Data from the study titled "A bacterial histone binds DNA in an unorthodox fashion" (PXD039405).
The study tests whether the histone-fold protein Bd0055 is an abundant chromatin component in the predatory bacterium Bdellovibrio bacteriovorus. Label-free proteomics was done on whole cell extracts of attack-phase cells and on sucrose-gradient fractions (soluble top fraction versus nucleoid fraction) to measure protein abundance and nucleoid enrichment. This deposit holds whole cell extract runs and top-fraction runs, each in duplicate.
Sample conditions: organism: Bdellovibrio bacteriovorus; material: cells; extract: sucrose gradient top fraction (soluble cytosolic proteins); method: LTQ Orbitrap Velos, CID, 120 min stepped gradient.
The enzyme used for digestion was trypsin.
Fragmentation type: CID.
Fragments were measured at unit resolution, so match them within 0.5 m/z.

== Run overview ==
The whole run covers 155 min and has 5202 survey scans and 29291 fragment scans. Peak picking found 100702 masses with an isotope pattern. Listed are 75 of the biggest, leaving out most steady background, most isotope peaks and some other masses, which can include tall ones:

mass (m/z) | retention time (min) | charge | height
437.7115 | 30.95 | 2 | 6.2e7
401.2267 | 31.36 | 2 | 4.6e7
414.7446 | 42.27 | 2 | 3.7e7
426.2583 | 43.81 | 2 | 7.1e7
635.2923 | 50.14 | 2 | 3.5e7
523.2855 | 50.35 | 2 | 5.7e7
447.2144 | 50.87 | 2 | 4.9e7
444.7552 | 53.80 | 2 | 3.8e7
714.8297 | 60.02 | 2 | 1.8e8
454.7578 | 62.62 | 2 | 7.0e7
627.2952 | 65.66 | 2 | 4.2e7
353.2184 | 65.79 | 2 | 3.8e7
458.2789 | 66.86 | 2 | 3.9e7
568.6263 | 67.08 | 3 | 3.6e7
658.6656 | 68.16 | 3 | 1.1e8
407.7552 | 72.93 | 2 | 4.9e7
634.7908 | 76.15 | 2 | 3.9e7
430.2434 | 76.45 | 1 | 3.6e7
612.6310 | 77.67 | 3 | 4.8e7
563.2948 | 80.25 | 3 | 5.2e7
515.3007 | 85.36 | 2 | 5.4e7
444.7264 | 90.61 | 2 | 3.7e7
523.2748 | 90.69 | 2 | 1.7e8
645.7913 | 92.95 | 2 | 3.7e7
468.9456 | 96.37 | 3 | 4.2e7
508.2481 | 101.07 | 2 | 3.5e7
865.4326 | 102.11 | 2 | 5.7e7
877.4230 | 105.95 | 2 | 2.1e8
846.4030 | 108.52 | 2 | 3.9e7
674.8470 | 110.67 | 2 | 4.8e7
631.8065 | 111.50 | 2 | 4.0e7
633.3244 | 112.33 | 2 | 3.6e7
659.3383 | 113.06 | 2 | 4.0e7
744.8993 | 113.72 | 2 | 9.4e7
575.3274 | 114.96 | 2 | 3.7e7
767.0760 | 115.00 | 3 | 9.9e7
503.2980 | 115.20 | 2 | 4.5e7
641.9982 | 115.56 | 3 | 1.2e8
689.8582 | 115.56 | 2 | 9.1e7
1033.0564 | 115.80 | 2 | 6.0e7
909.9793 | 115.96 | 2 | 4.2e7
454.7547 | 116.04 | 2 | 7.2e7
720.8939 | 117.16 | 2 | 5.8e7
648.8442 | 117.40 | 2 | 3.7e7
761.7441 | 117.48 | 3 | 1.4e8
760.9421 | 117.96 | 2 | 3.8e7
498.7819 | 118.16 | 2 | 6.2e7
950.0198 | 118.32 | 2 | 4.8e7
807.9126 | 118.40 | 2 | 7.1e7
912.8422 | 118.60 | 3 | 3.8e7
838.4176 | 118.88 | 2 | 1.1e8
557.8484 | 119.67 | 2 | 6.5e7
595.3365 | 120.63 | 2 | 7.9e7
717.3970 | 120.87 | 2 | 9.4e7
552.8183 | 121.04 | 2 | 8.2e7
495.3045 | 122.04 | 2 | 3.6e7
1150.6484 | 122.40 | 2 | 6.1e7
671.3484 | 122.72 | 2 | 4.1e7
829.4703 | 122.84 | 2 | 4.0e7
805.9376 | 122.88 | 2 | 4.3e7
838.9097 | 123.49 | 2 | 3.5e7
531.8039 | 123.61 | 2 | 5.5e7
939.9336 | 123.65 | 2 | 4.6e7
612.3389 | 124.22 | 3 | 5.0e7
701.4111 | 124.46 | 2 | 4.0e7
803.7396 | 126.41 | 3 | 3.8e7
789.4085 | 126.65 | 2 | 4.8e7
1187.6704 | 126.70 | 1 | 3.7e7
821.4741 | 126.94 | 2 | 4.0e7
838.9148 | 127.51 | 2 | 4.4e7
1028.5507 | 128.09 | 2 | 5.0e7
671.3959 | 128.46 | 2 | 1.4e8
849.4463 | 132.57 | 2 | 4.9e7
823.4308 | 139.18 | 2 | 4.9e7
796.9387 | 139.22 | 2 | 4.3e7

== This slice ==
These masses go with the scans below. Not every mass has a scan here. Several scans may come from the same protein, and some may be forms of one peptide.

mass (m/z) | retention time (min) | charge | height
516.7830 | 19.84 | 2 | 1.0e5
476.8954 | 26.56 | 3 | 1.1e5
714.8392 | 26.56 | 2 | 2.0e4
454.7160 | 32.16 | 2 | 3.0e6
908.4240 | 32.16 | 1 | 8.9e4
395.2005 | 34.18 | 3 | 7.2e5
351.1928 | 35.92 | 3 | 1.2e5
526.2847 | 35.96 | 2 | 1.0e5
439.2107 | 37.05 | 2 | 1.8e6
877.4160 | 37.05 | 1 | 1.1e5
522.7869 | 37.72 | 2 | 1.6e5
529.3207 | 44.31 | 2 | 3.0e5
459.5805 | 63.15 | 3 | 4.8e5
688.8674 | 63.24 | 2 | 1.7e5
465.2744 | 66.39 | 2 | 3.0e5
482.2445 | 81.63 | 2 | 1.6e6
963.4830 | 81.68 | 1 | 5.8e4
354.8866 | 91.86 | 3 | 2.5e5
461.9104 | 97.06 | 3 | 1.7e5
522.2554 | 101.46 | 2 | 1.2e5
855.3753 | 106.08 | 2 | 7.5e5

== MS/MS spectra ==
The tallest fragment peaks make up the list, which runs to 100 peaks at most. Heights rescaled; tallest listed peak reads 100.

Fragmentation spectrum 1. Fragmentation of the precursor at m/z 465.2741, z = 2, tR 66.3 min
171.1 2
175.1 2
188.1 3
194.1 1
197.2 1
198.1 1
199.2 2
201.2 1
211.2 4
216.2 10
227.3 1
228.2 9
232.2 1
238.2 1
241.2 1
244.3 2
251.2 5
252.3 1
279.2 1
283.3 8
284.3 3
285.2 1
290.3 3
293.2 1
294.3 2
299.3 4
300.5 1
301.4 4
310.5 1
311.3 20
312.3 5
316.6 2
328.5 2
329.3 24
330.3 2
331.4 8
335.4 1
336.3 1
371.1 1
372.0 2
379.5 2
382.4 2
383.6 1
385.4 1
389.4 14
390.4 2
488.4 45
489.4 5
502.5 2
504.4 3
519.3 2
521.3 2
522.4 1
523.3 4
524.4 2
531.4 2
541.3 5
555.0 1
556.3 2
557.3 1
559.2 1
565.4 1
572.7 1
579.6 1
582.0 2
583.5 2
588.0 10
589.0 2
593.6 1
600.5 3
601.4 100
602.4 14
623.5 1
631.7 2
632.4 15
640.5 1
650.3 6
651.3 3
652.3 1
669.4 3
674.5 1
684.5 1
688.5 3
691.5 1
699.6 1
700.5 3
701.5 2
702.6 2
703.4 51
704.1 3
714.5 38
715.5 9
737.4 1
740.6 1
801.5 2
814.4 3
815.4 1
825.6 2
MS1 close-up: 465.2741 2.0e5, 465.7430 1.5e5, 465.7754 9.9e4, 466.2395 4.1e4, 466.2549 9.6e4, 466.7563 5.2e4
Peak assignments: y1 (175.1), a2 (188.1), b2 (216.2), y2 (290.3), b3-H2O (311.3), b3 (329.3), y3 (389.4), y3 M+1 (390.4), y4 (488.4), y4 M+1 (489.4), b5-H2O (523.3), b5 (541.3), y5 (601.4), y5 M+1 (602.4), y6 (714.5), y6 M+1 (715.5)
What it could be:
#1 NTIIVVDR | confident, 99%
From: Biosynthetic arginine decarboxylase (speA, Q6MQU4)

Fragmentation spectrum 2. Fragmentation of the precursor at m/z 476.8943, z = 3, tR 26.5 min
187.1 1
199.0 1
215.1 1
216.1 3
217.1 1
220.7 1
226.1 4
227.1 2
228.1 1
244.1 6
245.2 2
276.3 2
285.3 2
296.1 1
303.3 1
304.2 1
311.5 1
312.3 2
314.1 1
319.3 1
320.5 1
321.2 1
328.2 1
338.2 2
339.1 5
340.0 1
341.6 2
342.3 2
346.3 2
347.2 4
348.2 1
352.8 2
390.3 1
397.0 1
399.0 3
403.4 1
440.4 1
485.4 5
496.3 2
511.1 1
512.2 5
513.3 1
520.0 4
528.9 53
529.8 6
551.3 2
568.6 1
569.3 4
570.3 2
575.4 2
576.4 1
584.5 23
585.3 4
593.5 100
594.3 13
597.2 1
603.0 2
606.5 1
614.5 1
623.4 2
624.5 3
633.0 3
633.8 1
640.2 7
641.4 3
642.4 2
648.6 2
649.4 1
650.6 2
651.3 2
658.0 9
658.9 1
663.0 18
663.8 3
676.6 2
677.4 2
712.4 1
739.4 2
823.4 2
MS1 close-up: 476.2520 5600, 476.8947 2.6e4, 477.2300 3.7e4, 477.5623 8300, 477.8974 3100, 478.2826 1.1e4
Peak assignments: a2 (216.1), b2-H2O (226.1), b2 (244.1), y8++ (485.4), y9++ (528.9), y4 (569.3), y4 M+1 (570.3), y10-H2O++ (584.5), y10++ (593.5), y11++ (658.0)
What it could be:
#1 NEESESAIEHRK | confident, 99%
From: NtrC family transcriptional regulator (Bd1891, Q6MLW2)

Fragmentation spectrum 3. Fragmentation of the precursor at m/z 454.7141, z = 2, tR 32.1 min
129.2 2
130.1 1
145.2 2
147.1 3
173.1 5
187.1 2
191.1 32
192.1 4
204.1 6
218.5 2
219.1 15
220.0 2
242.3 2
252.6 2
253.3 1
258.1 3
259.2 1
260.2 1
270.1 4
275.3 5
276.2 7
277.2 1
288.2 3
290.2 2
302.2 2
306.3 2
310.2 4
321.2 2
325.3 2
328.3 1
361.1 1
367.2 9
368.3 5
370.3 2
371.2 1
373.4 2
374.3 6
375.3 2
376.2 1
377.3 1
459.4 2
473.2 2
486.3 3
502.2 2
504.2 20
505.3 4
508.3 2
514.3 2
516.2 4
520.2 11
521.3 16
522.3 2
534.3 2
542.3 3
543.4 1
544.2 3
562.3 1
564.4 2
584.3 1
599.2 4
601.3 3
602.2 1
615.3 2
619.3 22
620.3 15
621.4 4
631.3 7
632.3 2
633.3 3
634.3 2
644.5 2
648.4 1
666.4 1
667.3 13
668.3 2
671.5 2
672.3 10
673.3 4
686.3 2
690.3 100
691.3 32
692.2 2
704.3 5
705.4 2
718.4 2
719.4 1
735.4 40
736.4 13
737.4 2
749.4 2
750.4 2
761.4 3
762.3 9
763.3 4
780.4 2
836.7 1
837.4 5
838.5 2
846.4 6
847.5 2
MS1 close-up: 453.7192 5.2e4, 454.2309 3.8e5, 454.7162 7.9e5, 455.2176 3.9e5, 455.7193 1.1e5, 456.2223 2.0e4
Peak assignments: y1-H2O (129.2), y1 (147.1), a2 (191.1), b2 (219.1), y4++ (252.6), b3 (290.2), y2 (310.2), y3 (367.2), y4-H2O (486.3), y4 (504.2), y4 M+1 (505.3), b5 (542.3), b5 M+1 (543.4), b6 (599.2), y5-H2O (601.3), y5 (619.3), y6-H2O (672.3), y6 (690.3), y6 M+1 (691.3), b7 (762.3), b7 M+1 (763.3), y7 (837.4), y7 M+1 (838.5)
What it could be:
#1 AFADHGYK | fairly confident, 90%
From: Biosynthetic arginine decarboxylase (speA, Q6MQU4)

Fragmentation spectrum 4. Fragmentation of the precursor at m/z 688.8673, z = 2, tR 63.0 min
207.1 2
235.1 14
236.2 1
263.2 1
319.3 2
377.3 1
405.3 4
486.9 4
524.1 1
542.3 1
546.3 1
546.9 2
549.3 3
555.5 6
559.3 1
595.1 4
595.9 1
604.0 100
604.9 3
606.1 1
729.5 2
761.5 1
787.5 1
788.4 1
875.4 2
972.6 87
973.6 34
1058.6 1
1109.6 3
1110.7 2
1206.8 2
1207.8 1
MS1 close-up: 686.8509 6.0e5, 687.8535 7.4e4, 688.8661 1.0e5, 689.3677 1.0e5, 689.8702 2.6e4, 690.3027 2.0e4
Peak assignments: y3 (319.3), b4 (405.3), y9++ (486.9), y5 (549.3), y10++ (555.5), y11++ (604.0), y8 (875.4), y9 (972.6), y9 M+1 (973.6), b10 (1058.6), y10 (1109.6), y10 M+1 (1110.7)
What it could be:
#1 GIPHPNIVTESGR | confident, 99%
From: Biosynthetic arginine decarboxylase (speA, Q6MQU4)

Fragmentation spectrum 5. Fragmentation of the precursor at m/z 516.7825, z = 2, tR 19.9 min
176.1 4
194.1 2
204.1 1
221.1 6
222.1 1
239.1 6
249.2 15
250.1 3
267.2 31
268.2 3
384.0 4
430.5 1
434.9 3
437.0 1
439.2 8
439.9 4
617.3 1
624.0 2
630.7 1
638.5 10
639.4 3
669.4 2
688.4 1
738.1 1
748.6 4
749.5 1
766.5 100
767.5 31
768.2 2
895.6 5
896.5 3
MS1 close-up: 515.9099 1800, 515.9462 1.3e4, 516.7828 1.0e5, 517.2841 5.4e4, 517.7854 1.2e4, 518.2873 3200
Peak assignments: a2 (239.1), b2-H2O (249.2), b2 (267.2), y7++ (384.0), y8-H2O++ (439.2), b5 (617.3), y7-H2O (748.6), y7 (766.5), y7 M+1 (767.5), y8 (895.6), y8 M+1 (896.5)
What it could be:
#1 HEPPRPATK | confident, 99%
From: Biosynthetic arginine decarboxylase (speA, Q6MQU4)

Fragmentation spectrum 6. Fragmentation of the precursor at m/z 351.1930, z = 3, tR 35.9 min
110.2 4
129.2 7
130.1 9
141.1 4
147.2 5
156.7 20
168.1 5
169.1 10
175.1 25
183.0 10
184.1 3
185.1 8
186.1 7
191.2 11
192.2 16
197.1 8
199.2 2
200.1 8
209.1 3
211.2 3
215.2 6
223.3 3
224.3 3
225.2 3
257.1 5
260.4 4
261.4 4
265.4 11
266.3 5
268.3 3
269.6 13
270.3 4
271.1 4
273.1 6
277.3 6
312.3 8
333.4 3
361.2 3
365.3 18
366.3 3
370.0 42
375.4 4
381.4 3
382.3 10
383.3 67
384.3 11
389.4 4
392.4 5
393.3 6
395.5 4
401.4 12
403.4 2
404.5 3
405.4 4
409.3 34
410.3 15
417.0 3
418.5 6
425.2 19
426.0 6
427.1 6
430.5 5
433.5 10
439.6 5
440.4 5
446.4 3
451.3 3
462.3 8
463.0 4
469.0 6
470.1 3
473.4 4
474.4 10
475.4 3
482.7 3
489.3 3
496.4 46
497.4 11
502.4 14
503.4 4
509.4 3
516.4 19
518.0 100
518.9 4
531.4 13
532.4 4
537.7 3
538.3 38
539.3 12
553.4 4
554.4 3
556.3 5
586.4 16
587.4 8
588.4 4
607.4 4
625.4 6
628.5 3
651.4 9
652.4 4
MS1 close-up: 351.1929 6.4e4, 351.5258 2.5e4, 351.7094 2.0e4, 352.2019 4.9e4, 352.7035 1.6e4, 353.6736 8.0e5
Peak assignments: imm H (110.2), y2++ (156.7), b2-NH3 (169.1), y1 (175.1), y3++ (192.2), y2 (312.3), y3-H2O (365.3), y3-H2O M+1 (366.3), y6++ (370.0), y3 (383.3), y3 M+1 (384.3), b4-H2O (409.3), y8++ (462.3), y4 (496.4), y4 M+1 (497.4), b5-H2O (538.3), b5-H2O M+1 (539.3), b5 (556.3), y5 (625.4), b6-H2O (651.4), b6-H2O M+1 (652.4)
What it could be:
#1 QGQIELAHR | confident, 99%
From: NtrC family transcriptional regulator (Bd1891, Q6MLW2)

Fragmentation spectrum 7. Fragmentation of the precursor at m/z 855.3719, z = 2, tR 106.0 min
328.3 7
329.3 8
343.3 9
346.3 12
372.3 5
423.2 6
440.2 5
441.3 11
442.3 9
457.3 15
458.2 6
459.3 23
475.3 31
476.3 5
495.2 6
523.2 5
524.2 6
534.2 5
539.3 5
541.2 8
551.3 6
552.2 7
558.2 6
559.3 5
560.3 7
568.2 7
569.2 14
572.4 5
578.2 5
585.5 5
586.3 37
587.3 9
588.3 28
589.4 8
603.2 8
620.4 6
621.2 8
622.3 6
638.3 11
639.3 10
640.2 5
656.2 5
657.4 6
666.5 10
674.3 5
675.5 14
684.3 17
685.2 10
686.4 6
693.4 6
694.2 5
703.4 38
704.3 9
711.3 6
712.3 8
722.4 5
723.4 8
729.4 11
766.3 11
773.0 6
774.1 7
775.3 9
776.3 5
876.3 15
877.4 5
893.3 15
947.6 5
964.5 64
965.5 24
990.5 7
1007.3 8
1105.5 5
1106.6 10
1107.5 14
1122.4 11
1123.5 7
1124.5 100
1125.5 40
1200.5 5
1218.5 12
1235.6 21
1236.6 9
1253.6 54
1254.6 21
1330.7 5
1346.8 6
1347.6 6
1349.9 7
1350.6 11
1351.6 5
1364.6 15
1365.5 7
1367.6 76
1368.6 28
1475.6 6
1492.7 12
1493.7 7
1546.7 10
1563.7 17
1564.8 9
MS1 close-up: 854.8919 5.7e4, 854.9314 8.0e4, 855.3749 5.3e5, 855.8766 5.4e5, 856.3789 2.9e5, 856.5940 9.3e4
Peak assignments: y3-H2O (328.3), y3-NH3 (329.3), b3 (343.3), y3 (346.3), b4-NH3 (440.2), b4 or y4-H2O (457.3), y4 (475.3), y4 M+1 (476.3), a5 (558.2), b5-H2O (568.2), b5-NH3 (569.2), b5 (586.3), b5 M+1 (587.3), y5 (588.3), y5 M+1 (589.4), y11++ (684.3), y6 (703.4), y6 M+1 (704.3), b6-NH3 (729.4), b7-NH3 (876.3), b7-NH3 M+1 (877.4), b7 (893.3), y8-NH3 (947.6), y8 (964.5), y8 M+1 (965.5), b8 (1007.3), b9-NH3 (1105.5), y9-H2O (1106.6), y9-NH3 (1107.5), b9 (1122.4), b9 M+1 (1123.5), y9 (1124.5), y9 M+1 (1125.5), b10-NH3 (1218.5), b10 (1235.6), y10 (1253.6), y10 M+1 (1254.6), y11-NH3 (1350.6), y11-NH3 M+1 (1351.6), b11 (1364.6), b11 M+1 (1365.5), y11 (1367.6), y11 M+1 (1368.6), b12-NH3 (1475.6), b12 (1492.7), b12 M+1 (1493.7), b13-NH3 (1546.7), b13 (1563.7), b13 M+1 (1564.8)
What it could be:
#1 DNINEC(+57.02)FNDLEQAK | confident, 99%
From: Biosynthetic arginine decarboxylase (speA, Q6MQU4)

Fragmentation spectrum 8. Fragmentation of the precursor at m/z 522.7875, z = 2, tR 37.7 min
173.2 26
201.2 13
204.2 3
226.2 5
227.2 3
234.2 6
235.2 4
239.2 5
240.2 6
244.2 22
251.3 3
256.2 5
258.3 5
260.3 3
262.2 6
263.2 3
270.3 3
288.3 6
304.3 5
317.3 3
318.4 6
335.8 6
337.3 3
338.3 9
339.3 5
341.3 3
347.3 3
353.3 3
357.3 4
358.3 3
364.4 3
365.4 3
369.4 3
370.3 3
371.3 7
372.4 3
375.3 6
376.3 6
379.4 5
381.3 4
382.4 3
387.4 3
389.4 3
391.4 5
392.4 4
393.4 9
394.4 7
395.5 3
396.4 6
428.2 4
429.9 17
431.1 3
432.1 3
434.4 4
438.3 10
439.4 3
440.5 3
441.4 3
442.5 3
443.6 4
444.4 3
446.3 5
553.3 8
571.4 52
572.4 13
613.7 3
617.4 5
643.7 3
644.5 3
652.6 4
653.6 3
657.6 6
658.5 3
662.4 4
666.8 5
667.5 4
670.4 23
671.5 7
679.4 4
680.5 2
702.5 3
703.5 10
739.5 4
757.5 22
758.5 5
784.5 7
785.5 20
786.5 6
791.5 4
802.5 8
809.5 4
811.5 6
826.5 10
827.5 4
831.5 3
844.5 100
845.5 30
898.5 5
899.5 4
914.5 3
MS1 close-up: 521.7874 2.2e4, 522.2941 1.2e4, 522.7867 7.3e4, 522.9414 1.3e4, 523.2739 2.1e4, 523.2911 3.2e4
Peak assignments: a2 (173.2), b2 (201.2), y2 (234.2), b3-H2O (270.3), b3 (288.3), y3 (371.3), y5-H2O (553.3), y5 (571.4), y5 M+1 (572.4), y6 (670.4), y6 M+1 (671.5), y7 (757.5), y7 M+1 (758.5), b8 (811.5), y8-H2O (826.5), y8 (844.5), y8 M+1 (845.5), b9 (898.5)
What it could be:
#1 SISSVSLHSK | confident, 99%
From: NtrC family transcriptional regulator (Bd1891, Q6MLW2)

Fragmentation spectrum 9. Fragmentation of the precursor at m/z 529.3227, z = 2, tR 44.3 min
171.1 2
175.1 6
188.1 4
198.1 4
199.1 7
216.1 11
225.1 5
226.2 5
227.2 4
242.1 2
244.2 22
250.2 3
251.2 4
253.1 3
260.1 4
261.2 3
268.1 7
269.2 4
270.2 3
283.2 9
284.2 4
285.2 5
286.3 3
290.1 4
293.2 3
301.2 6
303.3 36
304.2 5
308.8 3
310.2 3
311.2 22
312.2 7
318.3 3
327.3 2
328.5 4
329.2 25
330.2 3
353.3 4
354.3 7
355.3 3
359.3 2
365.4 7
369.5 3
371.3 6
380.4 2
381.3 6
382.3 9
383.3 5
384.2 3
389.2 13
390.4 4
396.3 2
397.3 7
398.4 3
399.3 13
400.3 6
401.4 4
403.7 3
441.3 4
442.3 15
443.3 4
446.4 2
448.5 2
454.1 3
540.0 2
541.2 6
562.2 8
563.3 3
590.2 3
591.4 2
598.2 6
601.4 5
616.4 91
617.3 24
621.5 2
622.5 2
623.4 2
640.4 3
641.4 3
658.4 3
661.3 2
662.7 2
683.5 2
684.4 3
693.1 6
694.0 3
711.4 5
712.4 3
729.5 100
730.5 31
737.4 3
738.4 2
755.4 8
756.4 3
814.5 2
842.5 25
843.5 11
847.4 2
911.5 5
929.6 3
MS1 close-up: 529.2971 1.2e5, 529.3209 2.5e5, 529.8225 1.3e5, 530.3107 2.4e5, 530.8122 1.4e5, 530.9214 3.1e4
Relative to scan 1, the neutral mass is about 128.10 Da heavier. The peaks in common include scan 1's b2, b3 and b5. Moved by the same mass: that scan's y1 to 303.3 (y2 here), y4 to 616.4 (y5 here), y5 to 729.5 (y6 here), y6 to 842.5 (y7 here).
Peak assignments: a2 (188.1), b2-H2O (198.1), b2-NH3 (199.1), b2 (216.1), y2-H2O (285.2), a3 (301.2), y2 (303.3), b3-H2O (311.2), b3 (329.2), b4 (442.3), b4 M+1 (443.3), b5 (541.2), y5 (616.4), y5 M+1 (617.3), b6-H2O (622.5), b6-NH3 (623.4), b6 (640.4), y6-H2O (711.4), y6 (729.5), y6 M+1 (730.5), b7-H2O (737.4), b7 (755.4), b7 M+1 (756.4), y7 (842.5), y7 M+1 (843.5), b8 (911.5)
What it could be:
#1 NTIIVVDRK | confident, 99%
From: Biosynthetic arginine decarboxylase (speA, Q6MQU4)

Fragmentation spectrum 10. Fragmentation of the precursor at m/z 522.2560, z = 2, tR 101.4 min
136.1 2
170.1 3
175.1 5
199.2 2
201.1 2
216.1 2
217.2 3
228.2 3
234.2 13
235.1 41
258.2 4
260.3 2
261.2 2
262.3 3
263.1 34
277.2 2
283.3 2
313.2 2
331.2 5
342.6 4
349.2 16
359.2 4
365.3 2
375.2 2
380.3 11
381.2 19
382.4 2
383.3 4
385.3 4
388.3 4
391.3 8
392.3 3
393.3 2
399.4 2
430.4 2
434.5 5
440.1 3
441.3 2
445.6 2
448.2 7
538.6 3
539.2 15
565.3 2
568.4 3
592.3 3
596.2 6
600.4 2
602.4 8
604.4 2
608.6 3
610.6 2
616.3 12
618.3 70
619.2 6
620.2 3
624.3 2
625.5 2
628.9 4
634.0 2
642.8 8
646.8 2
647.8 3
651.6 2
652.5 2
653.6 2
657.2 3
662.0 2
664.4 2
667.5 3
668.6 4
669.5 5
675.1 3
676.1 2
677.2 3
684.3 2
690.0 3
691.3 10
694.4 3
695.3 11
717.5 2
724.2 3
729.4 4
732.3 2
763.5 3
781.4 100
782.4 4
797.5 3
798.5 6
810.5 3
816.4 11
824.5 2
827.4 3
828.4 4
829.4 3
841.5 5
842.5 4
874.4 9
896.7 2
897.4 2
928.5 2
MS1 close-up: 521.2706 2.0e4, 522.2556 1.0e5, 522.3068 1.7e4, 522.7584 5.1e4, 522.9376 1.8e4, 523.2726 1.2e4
Peak assignments: imm Y (136.1), y2 (234.2), a2 (235.1), b2 (263.1), y3 (349.2), y4 (448.2), b4 (539.2), b5 (596.2), y6-H2O (600.4), y6 (618.3), y6 M+1 (619.2), b6 (695.3), y7-H2O (763.5), y7 (781.4), b8 (897.4)
What it could be:
#1 DFYLGVDSK | confident, 99%
From: NtrC family transcriptional regulator (Bd1891, Q6MLW2)

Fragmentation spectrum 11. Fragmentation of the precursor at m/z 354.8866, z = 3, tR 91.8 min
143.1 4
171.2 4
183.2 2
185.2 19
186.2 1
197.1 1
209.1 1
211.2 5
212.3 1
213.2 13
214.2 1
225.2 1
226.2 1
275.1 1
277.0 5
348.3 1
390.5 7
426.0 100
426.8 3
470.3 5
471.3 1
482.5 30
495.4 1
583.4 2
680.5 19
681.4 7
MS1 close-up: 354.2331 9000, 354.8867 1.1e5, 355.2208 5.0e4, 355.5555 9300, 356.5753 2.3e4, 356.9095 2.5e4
Peak assignments: b4-H2O++ (183.2), a2 (185.2), b2 (213.2), y6++ (390.5), y7++ (426.0), y3 (470.3), y3 M+1 (471.3), y8++ (482.5), y4 (583.4), y5 (680.5), y5 M+1 (681.4)
What it could be:
#1 VLAVPLHWK | confident, 99%
From: NtrC family transcriptional regulator (Bd1891, Q6MLW2)

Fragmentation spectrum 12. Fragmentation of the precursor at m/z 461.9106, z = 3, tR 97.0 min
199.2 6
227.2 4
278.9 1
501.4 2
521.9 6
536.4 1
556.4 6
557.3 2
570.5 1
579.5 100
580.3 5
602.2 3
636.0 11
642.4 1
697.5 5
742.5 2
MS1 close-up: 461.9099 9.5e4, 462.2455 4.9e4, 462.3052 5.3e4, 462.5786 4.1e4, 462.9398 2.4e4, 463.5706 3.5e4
Peak assignments: a2 (199.2), b2 (227.2), y8++ (521.9), y5 (556.4), y5 M+1 (557.3), y9++ (579.5), y10++ (636.0), b5 (642.4), y6 (742.5)
What it could be:
#1 LIDYHWPGNIR | confident, 99%
From: NtrC family transcriptional regulator (Bd1891, Q6MLW2)

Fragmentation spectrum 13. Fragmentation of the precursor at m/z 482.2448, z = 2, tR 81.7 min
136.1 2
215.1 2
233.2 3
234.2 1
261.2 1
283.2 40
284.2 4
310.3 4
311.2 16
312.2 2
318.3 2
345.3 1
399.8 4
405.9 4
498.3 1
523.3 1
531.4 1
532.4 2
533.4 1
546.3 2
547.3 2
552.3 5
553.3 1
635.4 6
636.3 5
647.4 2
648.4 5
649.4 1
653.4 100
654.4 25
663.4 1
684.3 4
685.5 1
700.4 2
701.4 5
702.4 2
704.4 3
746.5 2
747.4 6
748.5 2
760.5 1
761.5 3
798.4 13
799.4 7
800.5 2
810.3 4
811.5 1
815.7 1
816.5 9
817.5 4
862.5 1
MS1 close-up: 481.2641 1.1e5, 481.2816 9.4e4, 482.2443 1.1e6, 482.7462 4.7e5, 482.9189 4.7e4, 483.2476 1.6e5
Peak assignments: a2 (283.2), y2 (310.3), b2 (311.2), y4 (552.3), y4 M+1 (553.3), y5-H2O (635.4), y5 (653.4), y6-H2O (798.4), y6 (816.5), b6 (817.5)
What it could be:
#1 FYTELYK | confident, 99%
From: Biosynthetic arginine decarboxylase (speA, Q6MQU4)

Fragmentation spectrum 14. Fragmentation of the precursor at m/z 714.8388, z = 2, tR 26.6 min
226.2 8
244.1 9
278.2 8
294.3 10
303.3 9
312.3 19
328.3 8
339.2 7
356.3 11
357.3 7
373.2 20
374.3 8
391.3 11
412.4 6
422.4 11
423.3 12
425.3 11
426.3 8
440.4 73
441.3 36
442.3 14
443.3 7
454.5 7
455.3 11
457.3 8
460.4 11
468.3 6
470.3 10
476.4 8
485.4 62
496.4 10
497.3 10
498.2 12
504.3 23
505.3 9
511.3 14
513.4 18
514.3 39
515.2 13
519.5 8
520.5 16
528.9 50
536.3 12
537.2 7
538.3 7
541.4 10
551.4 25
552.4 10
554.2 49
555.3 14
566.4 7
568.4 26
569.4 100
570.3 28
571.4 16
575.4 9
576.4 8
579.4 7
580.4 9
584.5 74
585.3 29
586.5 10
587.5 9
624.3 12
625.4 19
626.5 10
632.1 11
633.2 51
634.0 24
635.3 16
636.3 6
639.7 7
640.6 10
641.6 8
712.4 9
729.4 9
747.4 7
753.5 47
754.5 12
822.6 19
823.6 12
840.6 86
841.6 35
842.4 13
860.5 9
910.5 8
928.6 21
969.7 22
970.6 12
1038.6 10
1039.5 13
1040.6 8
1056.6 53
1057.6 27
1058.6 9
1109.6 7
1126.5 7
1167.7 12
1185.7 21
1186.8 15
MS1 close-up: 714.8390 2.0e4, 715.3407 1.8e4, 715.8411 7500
Same neutral mass as scan 2, at another charge and at about the same time. Shared peaks include that scan's b2, y4, y8++ and y9++.
Peak assignments: b2-H2O (226.2), b2 (244.1), y2 (303.3), b3 (373.2), y3-NH3 (423.3), y3 (440.4), y8++ (485.4), y9++ (528.9), y4-H2O (551.4), y4 (569.4), y4 M+1 (570.3), b7-H2O (729.4), b7 (747.4), y6 (753.5), y6 M+1 (754.5), y7 (840.6), y7 M+1 (841.6), b8 (860.5), y8 (969.7), y8 M+1 (970.6), y9-H2O (1038.6), y9-NH3 (1039.5), y9-NH3 M+1 (1040.6), y9 (1056.6), y9 M+1 (1057.6), b10-NH3 (1109.6), b10 (1126.5), y10 (1185.7), y10 M+1 (1186.8)
What it could be:
#1 NEESESAIEHRK | confident, 99%
From: NtrC family transcriptional regulator (Bd1891, Q6MLW2)

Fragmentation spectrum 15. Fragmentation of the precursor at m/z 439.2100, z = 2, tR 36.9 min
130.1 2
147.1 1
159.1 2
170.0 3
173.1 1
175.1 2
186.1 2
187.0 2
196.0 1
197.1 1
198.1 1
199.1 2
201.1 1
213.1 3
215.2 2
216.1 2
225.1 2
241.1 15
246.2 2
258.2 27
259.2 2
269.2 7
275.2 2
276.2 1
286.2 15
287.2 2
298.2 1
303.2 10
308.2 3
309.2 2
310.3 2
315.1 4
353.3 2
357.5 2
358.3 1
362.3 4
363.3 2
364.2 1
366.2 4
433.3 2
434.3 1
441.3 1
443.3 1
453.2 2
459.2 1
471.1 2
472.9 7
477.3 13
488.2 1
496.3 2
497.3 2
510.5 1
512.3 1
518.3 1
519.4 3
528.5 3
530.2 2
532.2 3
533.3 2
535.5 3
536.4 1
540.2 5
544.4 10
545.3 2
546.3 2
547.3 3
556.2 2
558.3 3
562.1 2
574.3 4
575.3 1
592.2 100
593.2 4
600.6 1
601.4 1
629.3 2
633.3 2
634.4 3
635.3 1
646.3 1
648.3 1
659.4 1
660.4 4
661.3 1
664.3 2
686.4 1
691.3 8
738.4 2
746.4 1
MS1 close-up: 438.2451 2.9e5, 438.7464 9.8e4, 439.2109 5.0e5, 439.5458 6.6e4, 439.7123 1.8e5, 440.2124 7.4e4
Peak assignments: a2 (258.2), b2 (286.2), y3 (303.2), y5 (477.3), y6-H2O (574.3), y6 (592.2), y6 M+1 (593.2), y7 (691.3)
What it could be:
#1 WVDSSGAR | confident, 99%
From: Biosynthetic arginine decarboxylase (speA, Q6MQU4)

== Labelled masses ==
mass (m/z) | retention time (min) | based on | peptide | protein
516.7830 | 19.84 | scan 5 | HEPPRPATK | speA
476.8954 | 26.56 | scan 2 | NEESESAIEHRK | NtrC family transcriptional regulator (Q6MLW2)
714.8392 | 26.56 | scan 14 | NEESESAIEHRK | NtrC family transcriptional regulator (Q6MLW2)
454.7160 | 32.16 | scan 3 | AFADHGYK | speA
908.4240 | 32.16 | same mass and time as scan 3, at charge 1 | AFADHGYK | speA
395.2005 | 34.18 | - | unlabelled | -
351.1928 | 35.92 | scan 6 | QGQIELAHR | NtrC family transcriptional regulator (Q6MLW2)
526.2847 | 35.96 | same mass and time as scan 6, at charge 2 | QGQIELAHR | NtrC family transcriptional regulator (Q6MLW2)
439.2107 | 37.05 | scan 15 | WVDSSGAR | speA
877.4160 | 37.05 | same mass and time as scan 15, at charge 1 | WVDSSGAR | speA
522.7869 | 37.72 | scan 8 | SISSVSLHSK | NtrC family transcriptional regulator (Q6MLW2)
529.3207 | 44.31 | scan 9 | NTIIVVDRK | speA
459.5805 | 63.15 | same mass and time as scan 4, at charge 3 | GIPHPNIVTESGR | speA
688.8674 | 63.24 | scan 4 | GIPHPNIVTESGR | speA
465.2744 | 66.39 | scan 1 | NTIIVVDR | speA
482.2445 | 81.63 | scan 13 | FYTELYK | speA
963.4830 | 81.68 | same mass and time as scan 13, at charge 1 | FYTELYK | speA
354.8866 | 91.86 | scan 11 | VLAVPLHWK | NtrC family transcriptional regulator (Q6MLW2)
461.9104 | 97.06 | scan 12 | LIDYHWPGNIR | NtrC family transcriptional regulator (Q6MLW2)
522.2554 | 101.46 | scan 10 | DFYLGVDSK | NtrC family transcriptional regulator (Q6MLW2)
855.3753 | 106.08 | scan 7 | DNINEC(+57.02)FNDLEQAK | speA

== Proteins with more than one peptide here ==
- Scans 1, 3, 4, 5, 7, 9, 13 and 15: 8 peptides of Biosynthetic arginine decarboxylase (speA, Q6MQU4). These scans cover residues 111-118, 195-203, 236-243, 296-302, 353-365, 387-395 and 414-427 of its 662 residues.
- Scans 2, 6, 8, 10, 11, 12 and 14: 6 peptides of NtrC family transcriptional regulator (Bd1891, Q6MLW2). These scans cover residues 122-130, 138-146, 192-203, 209-218, 299-307 and 423-433 of its 530 residues.